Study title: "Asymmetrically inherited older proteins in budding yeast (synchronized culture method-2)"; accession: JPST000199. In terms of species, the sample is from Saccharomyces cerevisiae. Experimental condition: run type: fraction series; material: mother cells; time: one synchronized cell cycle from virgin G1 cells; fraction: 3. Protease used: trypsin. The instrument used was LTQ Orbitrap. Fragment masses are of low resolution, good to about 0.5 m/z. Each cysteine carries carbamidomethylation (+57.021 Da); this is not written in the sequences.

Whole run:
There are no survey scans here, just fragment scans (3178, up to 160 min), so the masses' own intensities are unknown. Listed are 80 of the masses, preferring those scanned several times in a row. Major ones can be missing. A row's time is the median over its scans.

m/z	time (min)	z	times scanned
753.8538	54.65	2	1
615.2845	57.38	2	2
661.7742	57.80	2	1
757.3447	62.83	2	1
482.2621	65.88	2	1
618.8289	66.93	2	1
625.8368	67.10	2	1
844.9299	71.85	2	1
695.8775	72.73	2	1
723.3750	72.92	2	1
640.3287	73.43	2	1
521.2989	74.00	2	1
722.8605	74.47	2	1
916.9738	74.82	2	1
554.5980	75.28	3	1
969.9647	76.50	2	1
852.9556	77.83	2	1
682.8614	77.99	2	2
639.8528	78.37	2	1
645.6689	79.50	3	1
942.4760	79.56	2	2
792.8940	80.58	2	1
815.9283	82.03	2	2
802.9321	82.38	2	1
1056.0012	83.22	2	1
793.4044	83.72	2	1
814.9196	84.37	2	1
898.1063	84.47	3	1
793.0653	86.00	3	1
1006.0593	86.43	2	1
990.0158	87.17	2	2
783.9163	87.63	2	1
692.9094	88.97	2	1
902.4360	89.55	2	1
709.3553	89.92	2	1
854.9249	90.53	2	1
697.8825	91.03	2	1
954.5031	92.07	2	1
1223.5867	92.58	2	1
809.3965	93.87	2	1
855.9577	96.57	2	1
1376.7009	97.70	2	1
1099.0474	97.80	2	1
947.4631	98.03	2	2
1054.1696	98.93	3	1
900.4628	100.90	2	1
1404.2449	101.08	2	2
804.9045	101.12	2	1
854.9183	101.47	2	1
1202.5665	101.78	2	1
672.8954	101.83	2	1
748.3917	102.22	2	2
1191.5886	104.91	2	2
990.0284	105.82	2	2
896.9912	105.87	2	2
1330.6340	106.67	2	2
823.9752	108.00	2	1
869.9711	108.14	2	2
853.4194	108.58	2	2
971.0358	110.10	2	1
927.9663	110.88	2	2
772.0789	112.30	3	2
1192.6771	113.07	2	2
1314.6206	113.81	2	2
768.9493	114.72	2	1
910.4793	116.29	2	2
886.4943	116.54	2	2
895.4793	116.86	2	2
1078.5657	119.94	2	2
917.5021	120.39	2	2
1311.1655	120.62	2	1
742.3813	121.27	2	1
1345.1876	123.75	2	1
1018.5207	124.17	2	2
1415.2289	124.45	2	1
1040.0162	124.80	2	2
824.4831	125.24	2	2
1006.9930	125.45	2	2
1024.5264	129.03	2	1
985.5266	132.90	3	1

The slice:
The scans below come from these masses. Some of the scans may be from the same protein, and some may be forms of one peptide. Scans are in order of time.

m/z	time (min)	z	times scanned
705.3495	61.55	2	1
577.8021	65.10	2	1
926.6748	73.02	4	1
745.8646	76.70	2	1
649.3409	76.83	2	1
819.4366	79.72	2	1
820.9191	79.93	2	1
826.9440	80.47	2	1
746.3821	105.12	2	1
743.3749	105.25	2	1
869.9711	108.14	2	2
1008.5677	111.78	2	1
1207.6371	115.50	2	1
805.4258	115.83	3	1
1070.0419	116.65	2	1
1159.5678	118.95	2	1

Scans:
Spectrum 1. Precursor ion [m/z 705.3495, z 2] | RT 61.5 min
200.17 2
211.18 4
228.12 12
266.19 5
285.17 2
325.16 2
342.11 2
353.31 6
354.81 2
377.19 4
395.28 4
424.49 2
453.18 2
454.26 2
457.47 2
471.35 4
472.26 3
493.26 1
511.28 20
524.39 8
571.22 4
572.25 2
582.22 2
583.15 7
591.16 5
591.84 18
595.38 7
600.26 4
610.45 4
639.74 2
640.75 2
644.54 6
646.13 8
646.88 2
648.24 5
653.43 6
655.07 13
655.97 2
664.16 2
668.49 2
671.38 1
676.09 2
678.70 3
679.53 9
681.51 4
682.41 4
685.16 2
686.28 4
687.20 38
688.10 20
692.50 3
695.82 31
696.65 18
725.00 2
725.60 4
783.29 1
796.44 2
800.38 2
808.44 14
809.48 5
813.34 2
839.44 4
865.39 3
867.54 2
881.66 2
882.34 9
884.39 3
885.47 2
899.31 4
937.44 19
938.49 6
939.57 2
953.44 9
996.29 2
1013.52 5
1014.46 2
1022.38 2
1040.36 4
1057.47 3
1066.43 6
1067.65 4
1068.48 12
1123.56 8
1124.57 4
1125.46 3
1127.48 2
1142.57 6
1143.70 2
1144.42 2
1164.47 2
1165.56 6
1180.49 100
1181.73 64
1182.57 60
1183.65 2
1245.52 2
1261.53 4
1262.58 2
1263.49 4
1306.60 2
Candidates:
1) NINDNNDVSASLK(+6) | 99%
From: Eukaryotic translation initiation factor 3 subunit B (PRT1, P06103)
Marked peaks: 211.18 -> b2-NH3; 228.12 -> b2; 266.19 -> y2; 325.16 -> b3-NH3; 353.31 -> y3; 511.28 -> y5; 571.22 -> b5; 572.25 -> b5 M+1; 591.84 -> y11 2+; 610.45 -> y6; 800.38 -> b7; 839.44 -> y8; 882.34 -> b8-NH3; 899.31 -> b8; 953.44 -> y9; 1040.36 -> b10-NH3; 1057.47 -> b10; 1068.48 -> y10; 1144.42 -> b11; 1164.47 -> y11-H2O; 1165.56 -> y11-NH3; 1182.57 -> y11; 1183.65 -> y11 M+1

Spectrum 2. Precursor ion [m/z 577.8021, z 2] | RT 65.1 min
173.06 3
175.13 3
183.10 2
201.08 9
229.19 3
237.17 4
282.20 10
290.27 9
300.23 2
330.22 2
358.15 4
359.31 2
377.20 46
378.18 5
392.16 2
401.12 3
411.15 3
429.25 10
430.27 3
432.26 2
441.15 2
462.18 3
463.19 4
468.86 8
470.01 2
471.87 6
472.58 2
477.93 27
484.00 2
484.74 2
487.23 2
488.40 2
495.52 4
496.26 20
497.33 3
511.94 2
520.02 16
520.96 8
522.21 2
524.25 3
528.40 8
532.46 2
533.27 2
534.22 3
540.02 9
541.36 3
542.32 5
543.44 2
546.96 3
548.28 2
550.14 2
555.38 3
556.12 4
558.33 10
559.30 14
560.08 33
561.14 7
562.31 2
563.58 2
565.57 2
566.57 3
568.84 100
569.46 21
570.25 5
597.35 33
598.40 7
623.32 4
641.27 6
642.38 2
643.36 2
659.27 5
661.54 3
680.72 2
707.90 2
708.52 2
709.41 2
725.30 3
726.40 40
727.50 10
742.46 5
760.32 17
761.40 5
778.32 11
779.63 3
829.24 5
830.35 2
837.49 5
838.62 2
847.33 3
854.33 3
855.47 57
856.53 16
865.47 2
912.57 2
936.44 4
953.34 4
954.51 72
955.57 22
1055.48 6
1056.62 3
Candidates:
1) VTVEETLSDR(+6) | 99%
From: Tricalbin-3 (TCB3, Q03640)
Marked peaks: 173.06 -> a2; 183.10 -> b2-H2O; 201.08 -> b2; 282.20 -> b3-H2O; 290.27 -> y5-H2O 2+; 300.23 -> b3; 411.15 -> b4-H2O; 429.25 -> b4; 430.27 -> b4 M+1; 468.86 -> y8-H2O 2+; 477.93 -> y8 2+; 496.26 -> y4; 497.33 -> y4 M+1; 558.33 -> b5; 568.84 -> parent-H2O 2+; 597.35 -> y5; 598.40 -> y5 M+1; 641.27 -> b6-H2O; 642.38 -> b6-H2O M+1; 659.27 -> b6; 709.41 -> y6-NH3; 726.40 -> y6; 727.50 -> y6 M+1; 837.49 -> y7-H2O; 838.62 -> y7-H2O M+1; 855.47 -> y7; 856.53 -> y7 M+1; 936.44 -> y8-H2O; 954.51 -> y8; 955.57 -> y8 M+1; 1055.48 -> y9; 1056.62 -> y9 M+1

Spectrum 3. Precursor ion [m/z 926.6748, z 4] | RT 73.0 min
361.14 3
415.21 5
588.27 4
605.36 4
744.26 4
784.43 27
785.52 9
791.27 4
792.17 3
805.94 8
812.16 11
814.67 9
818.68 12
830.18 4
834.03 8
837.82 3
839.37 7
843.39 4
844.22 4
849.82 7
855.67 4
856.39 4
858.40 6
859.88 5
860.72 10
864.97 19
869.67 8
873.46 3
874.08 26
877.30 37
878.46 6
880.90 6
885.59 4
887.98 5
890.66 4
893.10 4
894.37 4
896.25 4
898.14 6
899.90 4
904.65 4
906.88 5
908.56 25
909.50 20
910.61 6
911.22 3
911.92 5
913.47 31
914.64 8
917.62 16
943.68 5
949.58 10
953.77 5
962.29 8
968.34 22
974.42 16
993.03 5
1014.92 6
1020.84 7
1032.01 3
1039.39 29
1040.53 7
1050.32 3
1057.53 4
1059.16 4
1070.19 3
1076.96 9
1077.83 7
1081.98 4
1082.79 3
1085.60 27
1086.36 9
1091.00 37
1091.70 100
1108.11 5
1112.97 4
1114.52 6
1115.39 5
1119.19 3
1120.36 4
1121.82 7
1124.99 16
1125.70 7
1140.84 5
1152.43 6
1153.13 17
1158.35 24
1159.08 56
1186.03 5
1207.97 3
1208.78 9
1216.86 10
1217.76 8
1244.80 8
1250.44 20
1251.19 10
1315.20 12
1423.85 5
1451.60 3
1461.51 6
Candidates:
1) TETTPDNVGQDIPVNAHSVHEECSSNTPVEINGR | 98%
From: cAMP-dependent protein kinase type 3 (TPK3, P05986)
Marked peaks: 415.21 -> b4-H2O; 588.27 -> y5; 784.43 -> y7; 785.52 -> y7 M+1; 858.40 -> b8; 864.97 -> y15 2+; 885.59 -> y8; 974.42 -> b27 3+; 1124.99 -> y31 3+; 1158.35 -> b11 or b32 3+; 1186.03 -> b22 2+; 1216.86 -> y22 2+; 1423.85 -> y26 2+

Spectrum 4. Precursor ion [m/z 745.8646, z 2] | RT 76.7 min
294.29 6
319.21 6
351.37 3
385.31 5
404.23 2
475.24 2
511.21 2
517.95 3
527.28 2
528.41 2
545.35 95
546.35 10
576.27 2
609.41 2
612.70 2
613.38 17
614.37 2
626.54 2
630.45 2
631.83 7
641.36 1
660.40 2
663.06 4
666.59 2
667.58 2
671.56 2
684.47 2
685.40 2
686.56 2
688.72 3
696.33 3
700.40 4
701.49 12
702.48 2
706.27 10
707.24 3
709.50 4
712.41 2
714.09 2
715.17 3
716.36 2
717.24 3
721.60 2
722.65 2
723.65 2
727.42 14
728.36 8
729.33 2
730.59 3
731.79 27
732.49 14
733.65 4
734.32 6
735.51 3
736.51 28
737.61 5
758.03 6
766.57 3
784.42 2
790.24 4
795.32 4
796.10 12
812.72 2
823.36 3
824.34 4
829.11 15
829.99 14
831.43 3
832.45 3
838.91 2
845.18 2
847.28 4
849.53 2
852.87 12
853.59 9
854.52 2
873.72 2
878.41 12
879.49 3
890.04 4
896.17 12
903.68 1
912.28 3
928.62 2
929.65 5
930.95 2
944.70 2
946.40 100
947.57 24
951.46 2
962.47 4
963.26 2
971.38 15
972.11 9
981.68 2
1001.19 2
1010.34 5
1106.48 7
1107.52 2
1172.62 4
Candidates:
1) RIDIDAFDPESGR | 99%
From: Actin-related protein 2/3 complex subunit 5 (ARC15, P40518)
Marked peaks: 319.21 -> y3; 385.31 -> b3; 527.28 -> y5-H2O; 545.35 -> y5; 546.35 -> y5 M+1; 613.38 -> b5; 614.37 -> b5 M+1; 684.47 -> b6; 831.43 -> b7; 878.41 -> y8; 879.49 -> y8 M+1; 946.40 -> b8; 947.57 -> b8 M+1; 1106.48 -> y10; 1107.52 -> y10 M+1; 1172.62 -> b10

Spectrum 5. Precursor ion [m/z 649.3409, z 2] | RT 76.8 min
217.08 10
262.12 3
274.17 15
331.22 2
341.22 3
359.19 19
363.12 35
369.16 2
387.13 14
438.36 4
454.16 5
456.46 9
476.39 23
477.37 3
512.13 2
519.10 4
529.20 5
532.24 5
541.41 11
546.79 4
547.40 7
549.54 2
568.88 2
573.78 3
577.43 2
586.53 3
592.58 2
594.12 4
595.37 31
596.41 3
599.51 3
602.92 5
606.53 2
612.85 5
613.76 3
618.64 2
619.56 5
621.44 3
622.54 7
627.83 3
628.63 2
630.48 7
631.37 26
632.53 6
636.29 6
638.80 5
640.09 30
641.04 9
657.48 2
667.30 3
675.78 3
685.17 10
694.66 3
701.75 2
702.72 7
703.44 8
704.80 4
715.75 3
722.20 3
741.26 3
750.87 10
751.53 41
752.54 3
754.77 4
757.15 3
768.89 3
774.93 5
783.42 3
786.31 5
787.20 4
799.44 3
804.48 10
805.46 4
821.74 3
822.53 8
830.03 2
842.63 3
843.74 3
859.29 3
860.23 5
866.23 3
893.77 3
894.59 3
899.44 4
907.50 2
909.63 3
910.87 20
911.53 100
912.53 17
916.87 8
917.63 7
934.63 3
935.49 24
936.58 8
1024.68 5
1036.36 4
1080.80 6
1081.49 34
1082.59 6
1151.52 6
Candidates: no reliable match

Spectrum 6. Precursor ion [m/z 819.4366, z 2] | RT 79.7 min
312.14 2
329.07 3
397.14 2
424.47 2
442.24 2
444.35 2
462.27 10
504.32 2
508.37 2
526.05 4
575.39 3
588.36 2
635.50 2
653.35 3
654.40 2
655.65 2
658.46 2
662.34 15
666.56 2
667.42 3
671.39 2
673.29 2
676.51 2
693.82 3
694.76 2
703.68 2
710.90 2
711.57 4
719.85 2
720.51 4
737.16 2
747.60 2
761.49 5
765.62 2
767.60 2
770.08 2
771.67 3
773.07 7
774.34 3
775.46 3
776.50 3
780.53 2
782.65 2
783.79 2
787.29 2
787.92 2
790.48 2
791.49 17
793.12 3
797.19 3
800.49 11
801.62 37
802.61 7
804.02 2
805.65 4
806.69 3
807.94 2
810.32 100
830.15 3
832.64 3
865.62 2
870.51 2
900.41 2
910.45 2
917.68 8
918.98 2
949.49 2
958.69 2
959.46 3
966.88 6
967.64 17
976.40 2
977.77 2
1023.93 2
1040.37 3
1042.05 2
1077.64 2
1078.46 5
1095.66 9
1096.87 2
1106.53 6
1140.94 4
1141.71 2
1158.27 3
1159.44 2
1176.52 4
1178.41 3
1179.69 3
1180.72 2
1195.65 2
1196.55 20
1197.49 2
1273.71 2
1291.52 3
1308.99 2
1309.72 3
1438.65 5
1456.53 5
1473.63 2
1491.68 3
Candidates: none found

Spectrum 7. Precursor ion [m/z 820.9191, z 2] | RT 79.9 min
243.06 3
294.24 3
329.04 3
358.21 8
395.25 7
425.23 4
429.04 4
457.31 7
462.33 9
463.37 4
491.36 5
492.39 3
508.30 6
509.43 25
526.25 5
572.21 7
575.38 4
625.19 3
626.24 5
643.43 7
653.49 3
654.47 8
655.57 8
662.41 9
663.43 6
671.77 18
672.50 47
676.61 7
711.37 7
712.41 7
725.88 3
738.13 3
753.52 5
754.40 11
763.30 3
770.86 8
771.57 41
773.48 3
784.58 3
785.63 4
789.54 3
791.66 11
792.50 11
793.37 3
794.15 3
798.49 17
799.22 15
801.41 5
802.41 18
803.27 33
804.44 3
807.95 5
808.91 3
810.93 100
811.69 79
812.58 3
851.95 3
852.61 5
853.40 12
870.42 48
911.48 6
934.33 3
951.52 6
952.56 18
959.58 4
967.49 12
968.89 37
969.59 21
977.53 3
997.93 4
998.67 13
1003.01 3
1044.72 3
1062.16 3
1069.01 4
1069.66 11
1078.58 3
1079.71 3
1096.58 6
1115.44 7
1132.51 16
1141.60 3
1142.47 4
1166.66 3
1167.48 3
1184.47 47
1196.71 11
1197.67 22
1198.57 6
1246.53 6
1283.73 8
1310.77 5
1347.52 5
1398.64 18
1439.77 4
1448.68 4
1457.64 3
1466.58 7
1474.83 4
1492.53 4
Candidates:
1) NQDVDAQVVYNTLR(+6) | 99%
From: ER membrane protein complex subunit 2 (EMC2, P47133)
Marked peaks: 243.06 -> b2; 294.24 -> y2; 358.21 -> b3; 395.25 -> y3; 457.31 -> b4; 509.43 -> y4; 572.21 -> b5; 625.19 -> b6-H2O; 626.24 -> b6-NH3; 643.43 -> b6; 654.47 -> y5-H2O; 672.50 -> y5; 754.40 -> b7-NH3 or y6-NH3; 771.57 -> y6; 853.40 -> b8-NH3; 870.42 -> b8 or y7; 951.52 -> b9-H2O; 952.56 -> b9-NH3; 969.59 -> b9; 998.67 -> y8; 1069.66 -> y9; 1132.51 -> b10; 1166.66 -> y10-H2O; 1184.47 -> y10; 1246.53 -> b11; 1283.73 -> y11; 1398.64 -> y12

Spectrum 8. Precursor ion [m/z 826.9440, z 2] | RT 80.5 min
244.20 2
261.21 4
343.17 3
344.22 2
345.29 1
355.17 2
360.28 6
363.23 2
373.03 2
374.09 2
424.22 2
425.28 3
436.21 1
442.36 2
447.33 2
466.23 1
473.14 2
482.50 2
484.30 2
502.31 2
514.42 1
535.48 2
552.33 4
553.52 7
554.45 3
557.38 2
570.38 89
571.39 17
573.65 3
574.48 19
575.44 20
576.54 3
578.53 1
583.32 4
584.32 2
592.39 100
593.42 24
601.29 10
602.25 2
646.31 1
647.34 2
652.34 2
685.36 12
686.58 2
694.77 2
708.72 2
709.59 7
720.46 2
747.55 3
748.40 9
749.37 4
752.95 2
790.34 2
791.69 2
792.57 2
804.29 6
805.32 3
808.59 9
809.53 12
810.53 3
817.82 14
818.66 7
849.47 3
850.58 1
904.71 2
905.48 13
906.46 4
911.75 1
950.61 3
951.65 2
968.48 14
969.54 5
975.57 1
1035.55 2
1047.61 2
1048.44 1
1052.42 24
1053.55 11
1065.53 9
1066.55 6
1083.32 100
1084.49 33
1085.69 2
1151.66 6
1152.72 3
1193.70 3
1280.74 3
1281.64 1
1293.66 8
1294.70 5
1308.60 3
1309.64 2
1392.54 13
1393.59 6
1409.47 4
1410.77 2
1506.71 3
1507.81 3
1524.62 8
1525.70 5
Candidates:
1) MGRPQGHHLHELIK | 95%
From: Non-classical export protein 1 (NCE101, Q02820)
Marked peaks: 424.22 -> b4-H2O; 425.28 -> b4-NH3; 552.33 -> b5-H2O; 570.38 -> b5; 571.39 -> b5 M+1; 817.82 -> parent-H2O 2+; 1065.53 -> y9-H2O; 1083.32 -> y9; 1084.49 -> y9 M+1; 1151.66 -> b10; 1152.72 -> b10 M+1; 1193.70 -> y10-H2O; 1280.74 -> b11; 1281.64 -> b11 M+1; 1308.60 -> y11; 1309.64 -> y11 M+1; 1506.71 -> b13; 1507.81 -> b13 M+1

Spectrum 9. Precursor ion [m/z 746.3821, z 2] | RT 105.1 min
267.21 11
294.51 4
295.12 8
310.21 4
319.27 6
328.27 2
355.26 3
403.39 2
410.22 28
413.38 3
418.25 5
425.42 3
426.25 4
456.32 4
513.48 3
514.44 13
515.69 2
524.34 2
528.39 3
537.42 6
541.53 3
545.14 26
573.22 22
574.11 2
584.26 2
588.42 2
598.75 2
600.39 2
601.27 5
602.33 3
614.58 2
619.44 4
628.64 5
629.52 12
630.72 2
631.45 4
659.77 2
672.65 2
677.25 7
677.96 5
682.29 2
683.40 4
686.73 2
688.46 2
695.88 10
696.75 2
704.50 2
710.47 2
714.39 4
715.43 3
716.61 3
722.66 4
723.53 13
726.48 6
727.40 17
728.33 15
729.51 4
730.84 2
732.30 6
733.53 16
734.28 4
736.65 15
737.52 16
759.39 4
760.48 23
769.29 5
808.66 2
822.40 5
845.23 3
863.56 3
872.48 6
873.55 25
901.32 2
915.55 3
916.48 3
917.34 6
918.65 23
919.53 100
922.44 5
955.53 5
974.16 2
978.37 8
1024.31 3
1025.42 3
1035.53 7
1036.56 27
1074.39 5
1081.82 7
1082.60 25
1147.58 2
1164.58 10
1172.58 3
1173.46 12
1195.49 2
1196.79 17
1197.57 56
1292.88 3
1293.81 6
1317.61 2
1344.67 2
Candidates:
1) FFDYPVWLVGDK(+6) | 99%
From: Transcriptional regulator URE2 (URE2, P23202)
Marked peaks: 267.21 -> a2; 295.12 -> b2; 410.22 -> b3; 537.42 -> y5; 545.14 -> a4; 573.22 -> b4; 574.11 -> b4 M+1; 723.53 -> y6; 737.52 -> parent-H2O 2+; 769.29 -> b6; 822.40 -> y7; 919.53 -> y8; 955.53 -> b7; 1082.60 -> y9; 1197.57 -> y10; 1344.67 -> y11

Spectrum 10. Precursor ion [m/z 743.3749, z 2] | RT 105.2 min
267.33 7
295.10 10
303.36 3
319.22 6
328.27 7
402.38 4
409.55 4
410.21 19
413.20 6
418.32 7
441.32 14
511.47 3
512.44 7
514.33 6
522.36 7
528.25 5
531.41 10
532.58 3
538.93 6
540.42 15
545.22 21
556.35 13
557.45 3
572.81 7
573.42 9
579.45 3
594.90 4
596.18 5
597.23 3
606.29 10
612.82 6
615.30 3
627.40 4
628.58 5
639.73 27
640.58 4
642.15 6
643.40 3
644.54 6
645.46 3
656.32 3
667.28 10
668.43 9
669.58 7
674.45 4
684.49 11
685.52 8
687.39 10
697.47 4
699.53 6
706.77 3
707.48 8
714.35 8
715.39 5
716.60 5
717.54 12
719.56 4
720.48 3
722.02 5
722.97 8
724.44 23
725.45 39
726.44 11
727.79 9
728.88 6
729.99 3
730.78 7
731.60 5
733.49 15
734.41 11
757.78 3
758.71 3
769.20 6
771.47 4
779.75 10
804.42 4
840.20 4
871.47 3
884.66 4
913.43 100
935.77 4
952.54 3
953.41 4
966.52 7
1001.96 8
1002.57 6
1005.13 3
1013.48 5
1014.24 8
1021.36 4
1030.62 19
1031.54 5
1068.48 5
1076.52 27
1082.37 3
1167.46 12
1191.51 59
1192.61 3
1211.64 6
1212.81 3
Compared with scan 9, the neutral mass is about 6.01 Da lighter. Recurring here: scan 9's b2, b3, b4 and b6. Shifted by that mass: that scan's y5 to 531.41, y6 to 717.54, y8 to 913.43, y9 to 1076.52, y10 to 1191.51.
Candidates:
1) FFDYPVWLVGDK | 99%
From: Transcriptional regulator URE2 (URE2, P23202)
Marked peaks: 295.10 -> b2; 319.22 -> y3; 410.21 -> b3; 418.32 -> y4; 531.41 -> y5; 532.58 -> y5 M+1; 545.22 -> a4; 573.42 -> b4; 717.54 -> y6; 769.20 -> b6; 913.43 -> y8; 1068.48 -> b8; 1076.52 -> y9; 1167.46 -> b9; 1191.51 -> y10; 1192.61 -> y10 M+1

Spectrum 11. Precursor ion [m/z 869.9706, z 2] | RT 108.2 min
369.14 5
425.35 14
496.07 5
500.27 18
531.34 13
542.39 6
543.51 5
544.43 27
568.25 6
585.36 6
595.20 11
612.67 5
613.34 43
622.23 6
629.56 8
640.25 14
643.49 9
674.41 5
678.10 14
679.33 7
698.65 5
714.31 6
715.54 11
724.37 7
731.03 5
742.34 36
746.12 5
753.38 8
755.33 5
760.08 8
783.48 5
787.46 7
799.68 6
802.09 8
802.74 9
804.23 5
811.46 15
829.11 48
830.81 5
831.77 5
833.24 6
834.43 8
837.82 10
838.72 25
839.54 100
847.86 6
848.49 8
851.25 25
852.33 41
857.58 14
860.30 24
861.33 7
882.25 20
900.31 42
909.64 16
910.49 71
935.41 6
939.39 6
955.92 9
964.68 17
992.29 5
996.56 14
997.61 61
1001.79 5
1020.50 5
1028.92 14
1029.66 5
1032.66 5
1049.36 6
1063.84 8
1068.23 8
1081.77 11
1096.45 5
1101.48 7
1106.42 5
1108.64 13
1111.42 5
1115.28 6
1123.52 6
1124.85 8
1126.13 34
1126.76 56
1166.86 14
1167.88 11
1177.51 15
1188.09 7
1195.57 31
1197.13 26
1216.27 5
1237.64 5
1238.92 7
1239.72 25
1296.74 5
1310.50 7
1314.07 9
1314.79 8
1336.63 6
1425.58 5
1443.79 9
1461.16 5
Candidates:
1) AIEDAIESAPVVLFMK(+6) | 99%
From: Monothiol glutaredoxin-5, mitochondrial (GRX5, Q02784)
Marked peaks: 500.27 -> b5; 544.43 -> y4; 585.36 -> a6; 595.20 -> b6-H2O; 613.34 -> b6; 643.49 -> y5; 714.31 -> a7; 742.34 -> b7 or y6; 811.46 -> b8-H2O; 839.54 -> y7; 900.31 -> b9; 910.49 -> y8; 997.61 -> y9; 1096.45 -> b11; 1108.64 -> y10-H2O; 1126.76 -> y10; 1177.51 -> b12-H2O; 1195.57 -> b12; 1239.72 -> y11

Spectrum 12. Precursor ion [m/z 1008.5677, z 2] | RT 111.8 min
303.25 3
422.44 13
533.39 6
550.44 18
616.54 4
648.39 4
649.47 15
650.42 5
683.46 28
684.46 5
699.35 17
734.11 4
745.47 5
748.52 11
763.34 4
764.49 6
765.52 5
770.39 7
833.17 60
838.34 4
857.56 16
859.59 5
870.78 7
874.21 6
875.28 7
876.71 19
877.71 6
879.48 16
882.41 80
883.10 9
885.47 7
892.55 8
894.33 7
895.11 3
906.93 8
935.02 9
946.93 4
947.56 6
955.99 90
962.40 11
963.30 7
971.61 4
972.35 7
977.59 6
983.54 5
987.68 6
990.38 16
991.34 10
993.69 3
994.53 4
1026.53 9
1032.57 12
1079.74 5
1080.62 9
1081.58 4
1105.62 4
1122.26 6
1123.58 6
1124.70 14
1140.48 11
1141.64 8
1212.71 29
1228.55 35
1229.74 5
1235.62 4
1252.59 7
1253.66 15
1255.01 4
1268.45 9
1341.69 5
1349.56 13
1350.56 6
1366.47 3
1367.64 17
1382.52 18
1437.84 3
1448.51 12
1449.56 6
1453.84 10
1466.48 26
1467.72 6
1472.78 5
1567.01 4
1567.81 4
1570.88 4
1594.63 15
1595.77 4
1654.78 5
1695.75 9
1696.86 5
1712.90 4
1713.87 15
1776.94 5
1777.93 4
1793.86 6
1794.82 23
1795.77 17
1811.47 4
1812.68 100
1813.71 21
Candidates:
1) KPITKTVFGAPLDVLCEK | 20%
2) KPITKVTFGAPLDVLCEK | 10%
3) KPITKTVFGPALDVLCEK | 5%
4) anything else | 65%
These differ by one swap of neighbours.
From: Rho-GTPase-activating protein LRG1 (LRG1, P35688), if the peptide is right
Marked peaks for the first candidate: 422.44 -> b4-H2O; 550.44 -> b5-H2O; 648.39 -> y5; 745.47 -> y6-H2O; 763.34 -> y6; 876.71 -> y7; 877.71 -> y7 M+1; 1026.53 -> b10-NH3 or y9-H2O; 1123.58 -> b11-NH3; 1140.48 -> b11; 1141.64 -> b11 M+1; 1235.62 -> b12-H2O; 1253.66 -> b12; 1448.51 -> y13; 1449.56 -> y13 M+1

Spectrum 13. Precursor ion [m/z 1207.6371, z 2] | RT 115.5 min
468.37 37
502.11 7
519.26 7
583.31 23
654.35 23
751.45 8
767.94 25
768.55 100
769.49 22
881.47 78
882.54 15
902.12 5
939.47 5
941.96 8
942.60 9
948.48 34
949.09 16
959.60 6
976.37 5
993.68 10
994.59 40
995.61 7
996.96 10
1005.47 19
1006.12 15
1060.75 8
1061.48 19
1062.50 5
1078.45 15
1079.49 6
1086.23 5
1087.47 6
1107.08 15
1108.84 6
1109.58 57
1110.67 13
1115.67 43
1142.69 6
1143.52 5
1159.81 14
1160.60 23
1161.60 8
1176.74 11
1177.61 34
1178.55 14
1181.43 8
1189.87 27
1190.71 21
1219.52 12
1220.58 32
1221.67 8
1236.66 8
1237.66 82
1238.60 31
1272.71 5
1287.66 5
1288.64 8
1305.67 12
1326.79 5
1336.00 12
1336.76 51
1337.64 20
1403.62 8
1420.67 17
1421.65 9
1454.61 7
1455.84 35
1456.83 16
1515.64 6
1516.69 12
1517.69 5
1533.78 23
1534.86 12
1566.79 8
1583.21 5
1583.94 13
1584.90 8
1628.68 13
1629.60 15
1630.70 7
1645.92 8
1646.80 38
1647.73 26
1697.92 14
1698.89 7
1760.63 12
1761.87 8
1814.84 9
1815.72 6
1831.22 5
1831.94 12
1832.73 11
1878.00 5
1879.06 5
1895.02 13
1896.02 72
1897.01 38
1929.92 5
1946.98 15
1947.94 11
Candidates:
1) DAVLAIANVDVRNFEQVENAVK | 60%
2) anything else | 40%
From: Peroxisomal 2,4-dienoyl-CoA reductase SPS19 [(3E)-enoyl-CoA-producing] (SPS19, P32573), if the peptide is right
Marked peaks: 583.31 -> b6; 654.35 -> b7; 751.45 -> b8-NH3; 768.55 -> b8; 769.49 -> b8 M+1; 1160.60 -> y10-NH3; 1161.60 -> y10-NH3 M+1; 1177.61 -> y10; 1178.55 -> y10 M+1; 1237.66 -> b12; 1238.60 -> b12 M+1; 1646.80 -> y14; 1647.73 -> y14 M+1; 1814.84 -> y16-NH3; 1815.72 -> y16-NH3 M+1; 1831.94 -> y16

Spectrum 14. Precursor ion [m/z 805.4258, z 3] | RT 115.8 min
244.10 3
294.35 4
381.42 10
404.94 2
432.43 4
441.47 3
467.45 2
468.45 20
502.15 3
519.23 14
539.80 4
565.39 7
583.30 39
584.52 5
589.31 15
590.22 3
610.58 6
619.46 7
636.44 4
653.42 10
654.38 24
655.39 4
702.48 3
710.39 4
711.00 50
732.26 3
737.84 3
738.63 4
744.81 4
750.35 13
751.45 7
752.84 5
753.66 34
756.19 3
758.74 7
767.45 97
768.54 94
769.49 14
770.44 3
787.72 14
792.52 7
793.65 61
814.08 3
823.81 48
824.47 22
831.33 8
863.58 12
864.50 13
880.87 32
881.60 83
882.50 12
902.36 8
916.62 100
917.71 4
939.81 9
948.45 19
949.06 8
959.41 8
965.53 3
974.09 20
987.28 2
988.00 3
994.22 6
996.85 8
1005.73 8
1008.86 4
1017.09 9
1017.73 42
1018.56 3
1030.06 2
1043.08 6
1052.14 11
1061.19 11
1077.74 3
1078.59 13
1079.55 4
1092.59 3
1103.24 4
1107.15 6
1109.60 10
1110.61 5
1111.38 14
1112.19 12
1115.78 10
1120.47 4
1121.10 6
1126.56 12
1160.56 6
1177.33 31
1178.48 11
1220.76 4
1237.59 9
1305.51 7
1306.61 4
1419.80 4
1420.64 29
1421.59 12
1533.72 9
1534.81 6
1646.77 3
Candidates:
1) DAVLAIANVDVRNFEQVENAVK | 90%
From: Peroxisomal 2,4-dienoyl-CoA reductase SPS19 [(3E)-enoyl-CoA-producing] (SPS19, P32573)
Marked peaks: 565.39 -> b6-H2O; 583.30 -> b6; 589.31 -> y10 2+; 619.46 -> b12 2+; 636.44 -> b7-H2O; 654.38 -> b7; 655.39 -> b7 M+1; 750.35 -> b14 2+ or b8-H2O; 767.45 -> y21 3+; 787.72 -> y7; 823.81 -> y14 2+; 880.87 -> y15 2+; 916.62 -> y8 or y16 2+; 965.53 -> b10-NH3; 1008.86 -> y18 2+; 1160.56 -> y10-NH3; 1177.33 -> y10; 1178.48 -> y10 M+1; 1237.59 -> b12; 1646.77 -> y14

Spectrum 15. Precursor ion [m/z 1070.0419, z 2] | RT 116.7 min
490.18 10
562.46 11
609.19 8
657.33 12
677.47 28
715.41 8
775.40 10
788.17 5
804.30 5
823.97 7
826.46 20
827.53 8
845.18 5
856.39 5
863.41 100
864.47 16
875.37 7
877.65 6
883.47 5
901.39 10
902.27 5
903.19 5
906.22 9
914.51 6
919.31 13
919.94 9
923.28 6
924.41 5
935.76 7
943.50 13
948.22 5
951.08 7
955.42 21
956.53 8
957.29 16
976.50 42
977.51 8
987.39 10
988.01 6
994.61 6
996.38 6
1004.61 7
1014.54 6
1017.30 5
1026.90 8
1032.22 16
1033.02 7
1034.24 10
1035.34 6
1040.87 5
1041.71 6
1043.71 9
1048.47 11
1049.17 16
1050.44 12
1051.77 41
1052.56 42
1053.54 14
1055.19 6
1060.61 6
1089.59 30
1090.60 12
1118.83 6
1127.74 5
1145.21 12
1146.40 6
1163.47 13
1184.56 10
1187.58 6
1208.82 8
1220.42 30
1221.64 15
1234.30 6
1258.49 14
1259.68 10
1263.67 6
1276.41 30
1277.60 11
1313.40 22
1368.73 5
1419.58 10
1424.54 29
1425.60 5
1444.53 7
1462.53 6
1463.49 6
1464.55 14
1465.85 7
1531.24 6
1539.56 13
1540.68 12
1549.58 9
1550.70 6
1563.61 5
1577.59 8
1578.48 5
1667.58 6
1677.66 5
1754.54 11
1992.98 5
Candidates:
1) ILSASQDGFMLIWDSASGLK | 99%
From: Guanine nucleotide-binding protein subunit beta (STE4, P18851)
Marked peaks: 562.46 -> y6; 677.47 -> y7; 715.41 -> b7; 863.41 -> y8; 864.47 -> y8 M+1; 901.39 -> b9-H2O; 919.31 -> b9; 976.50 -> y9; 977.51 -> y9 M+1; 1050.44 -> b10; 1089.59 -> y10; 1090.60 -> y10 M+1; 1163.47 -> b11; 1220.42 -> y11; 1258.49 -> b12-H2O; 1259.68 -> b12-H2O M+1; 1276.41 -> b12; 1277.60 -> b12 M+1; 1424.54 -> y13; 1425.60 -> y13 M+1; 1444.53 -> b13-H2O; 1462.53 -> b13; 1463.49 -> b13 M+1; 1539.56 -> y14; 1540.68 -> y14 M+1; 1577.59 -> b14; 1578.48 -> b14 M+1; 1667.58 -> y15; 1754.54 -> y16; 1992.98 -> b19

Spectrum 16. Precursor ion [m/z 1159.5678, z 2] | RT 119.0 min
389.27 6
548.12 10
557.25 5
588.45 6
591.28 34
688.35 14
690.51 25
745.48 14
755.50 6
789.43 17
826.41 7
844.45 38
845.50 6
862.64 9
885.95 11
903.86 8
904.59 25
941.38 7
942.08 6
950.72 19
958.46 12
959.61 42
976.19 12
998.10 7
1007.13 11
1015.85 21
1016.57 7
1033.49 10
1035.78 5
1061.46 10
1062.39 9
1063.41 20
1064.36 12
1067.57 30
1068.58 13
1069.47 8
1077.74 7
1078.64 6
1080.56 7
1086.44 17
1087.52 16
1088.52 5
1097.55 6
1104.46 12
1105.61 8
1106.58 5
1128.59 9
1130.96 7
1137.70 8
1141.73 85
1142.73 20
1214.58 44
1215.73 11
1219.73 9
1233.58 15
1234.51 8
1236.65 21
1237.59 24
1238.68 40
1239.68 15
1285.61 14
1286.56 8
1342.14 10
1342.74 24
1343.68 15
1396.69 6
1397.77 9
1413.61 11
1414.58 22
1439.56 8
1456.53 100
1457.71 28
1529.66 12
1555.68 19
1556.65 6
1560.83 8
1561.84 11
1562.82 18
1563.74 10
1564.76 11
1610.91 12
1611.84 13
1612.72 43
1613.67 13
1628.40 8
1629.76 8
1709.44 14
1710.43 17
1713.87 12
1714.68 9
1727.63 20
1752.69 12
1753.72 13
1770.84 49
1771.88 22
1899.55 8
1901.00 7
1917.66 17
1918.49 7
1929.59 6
Candidates:
1) MGVIFGTGVNGAFYDVVSDIEK | 99%
From: Hexokinase-1 (HXK1, P04806)
Marked peaks: 389.27 -> y3; 548.12 -> b5; 591.28 -> y5; 688.35 -> b7-H2O; 690.51 -> y6; 745.48 -> b8-H2O; 789.43 -> y7; 844.45 -> b9-H2O; 845.50 -> b9-H2O M+1; 862.64 -> b9; 885.95 -> y17 2+; 904.59 -> y8; 958.46 -> b10-H2O; 959.61 -> y18 2+; 1016.57 -> b11-NH3; 1033.49 -> b11; 1067.57 -> y9; 1068.58 -> y9 M+1; 1086.44 -> b12-H2O; 1104.46 -> b12; 1105.61 -> b12 M+1; 1214.58 -> y10; 1215.73 -> y10 M+1; 1233.58 -> b13-H2O; 1285.61 -> y11; 1286.56 -> y11 M+1; 1342.74 -> y12; 1343.68 -> y12 M+1; 1396.69 -> b14-H2O; 1397.77 -> b14-NH3; 1414.58 -> b14; 1439.56 -> y13-NH3; 1456.53 -> y13; 1457.71 -> y13 M+1; 1529.66 -> b15; 1555.68 -> y14; 1556.65 -> y14 M+1; 1611.84 -> b16-NH3; 1612.72 -> y15; 1613.67 -> y15 M+1; 1713.87 -> y16; 1714.68 -> y16 M+1; 1770.84 -> y17; 1771.88 -> y17 M+1; 1901.00 -> y18-NH3; 1917.66 -> y18; 1918.49 -> y18 M+1

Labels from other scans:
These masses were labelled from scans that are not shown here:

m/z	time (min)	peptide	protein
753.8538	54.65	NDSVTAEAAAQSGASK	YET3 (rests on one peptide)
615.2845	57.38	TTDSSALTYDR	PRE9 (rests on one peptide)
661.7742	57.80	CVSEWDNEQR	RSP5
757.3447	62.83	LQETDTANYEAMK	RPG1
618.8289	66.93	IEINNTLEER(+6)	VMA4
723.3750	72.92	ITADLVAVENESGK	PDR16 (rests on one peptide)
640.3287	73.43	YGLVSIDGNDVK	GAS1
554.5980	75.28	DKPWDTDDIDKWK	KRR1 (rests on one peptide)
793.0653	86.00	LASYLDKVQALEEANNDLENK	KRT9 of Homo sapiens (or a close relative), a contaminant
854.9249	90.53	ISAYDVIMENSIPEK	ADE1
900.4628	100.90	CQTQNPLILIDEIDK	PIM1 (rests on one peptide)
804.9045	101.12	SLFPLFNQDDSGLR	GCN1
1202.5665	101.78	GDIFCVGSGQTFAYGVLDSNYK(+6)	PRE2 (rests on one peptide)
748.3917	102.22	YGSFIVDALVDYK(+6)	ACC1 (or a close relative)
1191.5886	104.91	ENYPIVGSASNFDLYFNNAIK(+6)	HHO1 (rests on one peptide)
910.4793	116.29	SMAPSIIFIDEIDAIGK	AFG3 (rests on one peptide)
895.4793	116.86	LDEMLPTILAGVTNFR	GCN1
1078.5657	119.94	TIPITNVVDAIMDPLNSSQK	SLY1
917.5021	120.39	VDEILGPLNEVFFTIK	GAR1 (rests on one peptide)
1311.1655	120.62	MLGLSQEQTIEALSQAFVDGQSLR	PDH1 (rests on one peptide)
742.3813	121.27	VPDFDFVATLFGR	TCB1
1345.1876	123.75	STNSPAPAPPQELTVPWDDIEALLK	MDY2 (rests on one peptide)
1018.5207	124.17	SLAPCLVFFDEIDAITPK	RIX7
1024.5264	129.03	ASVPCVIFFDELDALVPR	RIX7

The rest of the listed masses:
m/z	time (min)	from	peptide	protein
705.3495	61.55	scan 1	NINDNNDVSASLK(+6)	PRT1
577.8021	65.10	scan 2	VTVEETLSDR(+6)	TCB3
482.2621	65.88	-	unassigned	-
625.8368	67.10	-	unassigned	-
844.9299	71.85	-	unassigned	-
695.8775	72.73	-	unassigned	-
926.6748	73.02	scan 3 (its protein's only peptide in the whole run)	TETTPDNVGQDIPVNAHSVHEECSSNTPVEINGR	TPK3 (rests on one peptide)
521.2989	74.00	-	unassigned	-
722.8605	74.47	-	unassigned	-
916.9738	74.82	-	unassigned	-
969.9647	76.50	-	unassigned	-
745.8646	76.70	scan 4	RIDIDAFDPESGR	ARC15
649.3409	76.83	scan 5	unassigned	-
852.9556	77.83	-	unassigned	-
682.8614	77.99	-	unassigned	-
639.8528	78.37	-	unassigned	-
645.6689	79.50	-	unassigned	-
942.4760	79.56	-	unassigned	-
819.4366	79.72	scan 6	unassigned	-
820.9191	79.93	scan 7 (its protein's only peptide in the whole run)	NQDVDAQVVYNTLR(+6)	EMC2 (rests on one peptide)
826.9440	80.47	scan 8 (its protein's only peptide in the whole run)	MGRPQGHHLHELIK	NCE101 (rests on one peptide)
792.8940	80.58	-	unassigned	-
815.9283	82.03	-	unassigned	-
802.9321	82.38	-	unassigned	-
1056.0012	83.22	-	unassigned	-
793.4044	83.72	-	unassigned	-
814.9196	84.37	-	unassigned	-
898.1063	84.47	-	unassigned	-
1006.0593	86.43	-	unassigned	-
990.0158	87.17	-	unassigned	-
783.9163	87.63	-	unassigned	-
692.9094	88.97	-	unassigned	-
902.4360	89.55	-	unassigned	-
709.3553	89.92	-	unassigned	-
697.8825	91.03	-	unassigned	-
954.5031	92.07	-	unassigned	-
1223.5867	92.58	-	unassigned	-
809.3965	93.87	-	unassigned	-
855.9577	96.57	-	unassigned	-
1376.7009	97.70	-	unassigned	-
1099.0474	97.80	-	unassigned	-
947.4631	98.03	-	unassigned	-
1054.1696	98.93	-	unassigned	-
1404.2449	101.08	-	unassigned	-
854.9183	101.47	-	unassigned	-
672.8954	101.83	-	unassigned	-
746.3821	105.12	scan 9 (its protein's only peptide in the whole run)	FFDYPVWLVGDK(+6)	URE2 (rests on one peptide)
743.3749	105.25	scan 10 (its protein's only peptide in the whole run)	FFDYPVWLVGDK	URE2 (rests on one peptide)
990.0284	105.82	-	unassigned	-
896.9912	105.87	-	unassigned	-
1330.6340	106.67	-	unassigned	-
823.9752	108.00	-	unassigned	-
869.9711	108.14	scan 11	AIEDAIESAPVVLFMK(+6)	GRX5
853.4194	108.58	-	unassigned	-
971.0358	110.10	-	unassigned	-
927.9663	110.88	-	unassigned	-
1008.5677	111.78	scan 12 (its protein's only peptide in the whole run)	KPITKTVFGAPLDVLCEK (only a guess)	LRG1, if the peptide is right (rests on one peptide)
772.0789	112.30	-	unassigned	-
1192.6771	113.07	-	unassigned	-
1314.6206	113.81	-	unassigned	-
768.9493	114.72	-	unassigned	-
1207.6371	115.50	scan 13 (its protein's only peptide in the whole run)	DAVLAIANVDVRNFEQVENAVK (uncertain)	SPS19, if the peptide is right (rests on one peptide)
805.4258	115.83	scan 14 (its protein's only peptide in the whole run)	DAVLAIANVDVRNFEQVENAVK	SPS19 (rests on one peptide)
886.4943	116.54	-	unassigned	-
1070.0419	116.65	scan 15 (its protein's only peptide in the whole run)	ILSASQDGFMLIWDSASGLK	STE4 (rests on one peptide)
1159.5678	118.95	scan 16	MGVIFGTGVNGAFYDVVSDIEK	HXK1
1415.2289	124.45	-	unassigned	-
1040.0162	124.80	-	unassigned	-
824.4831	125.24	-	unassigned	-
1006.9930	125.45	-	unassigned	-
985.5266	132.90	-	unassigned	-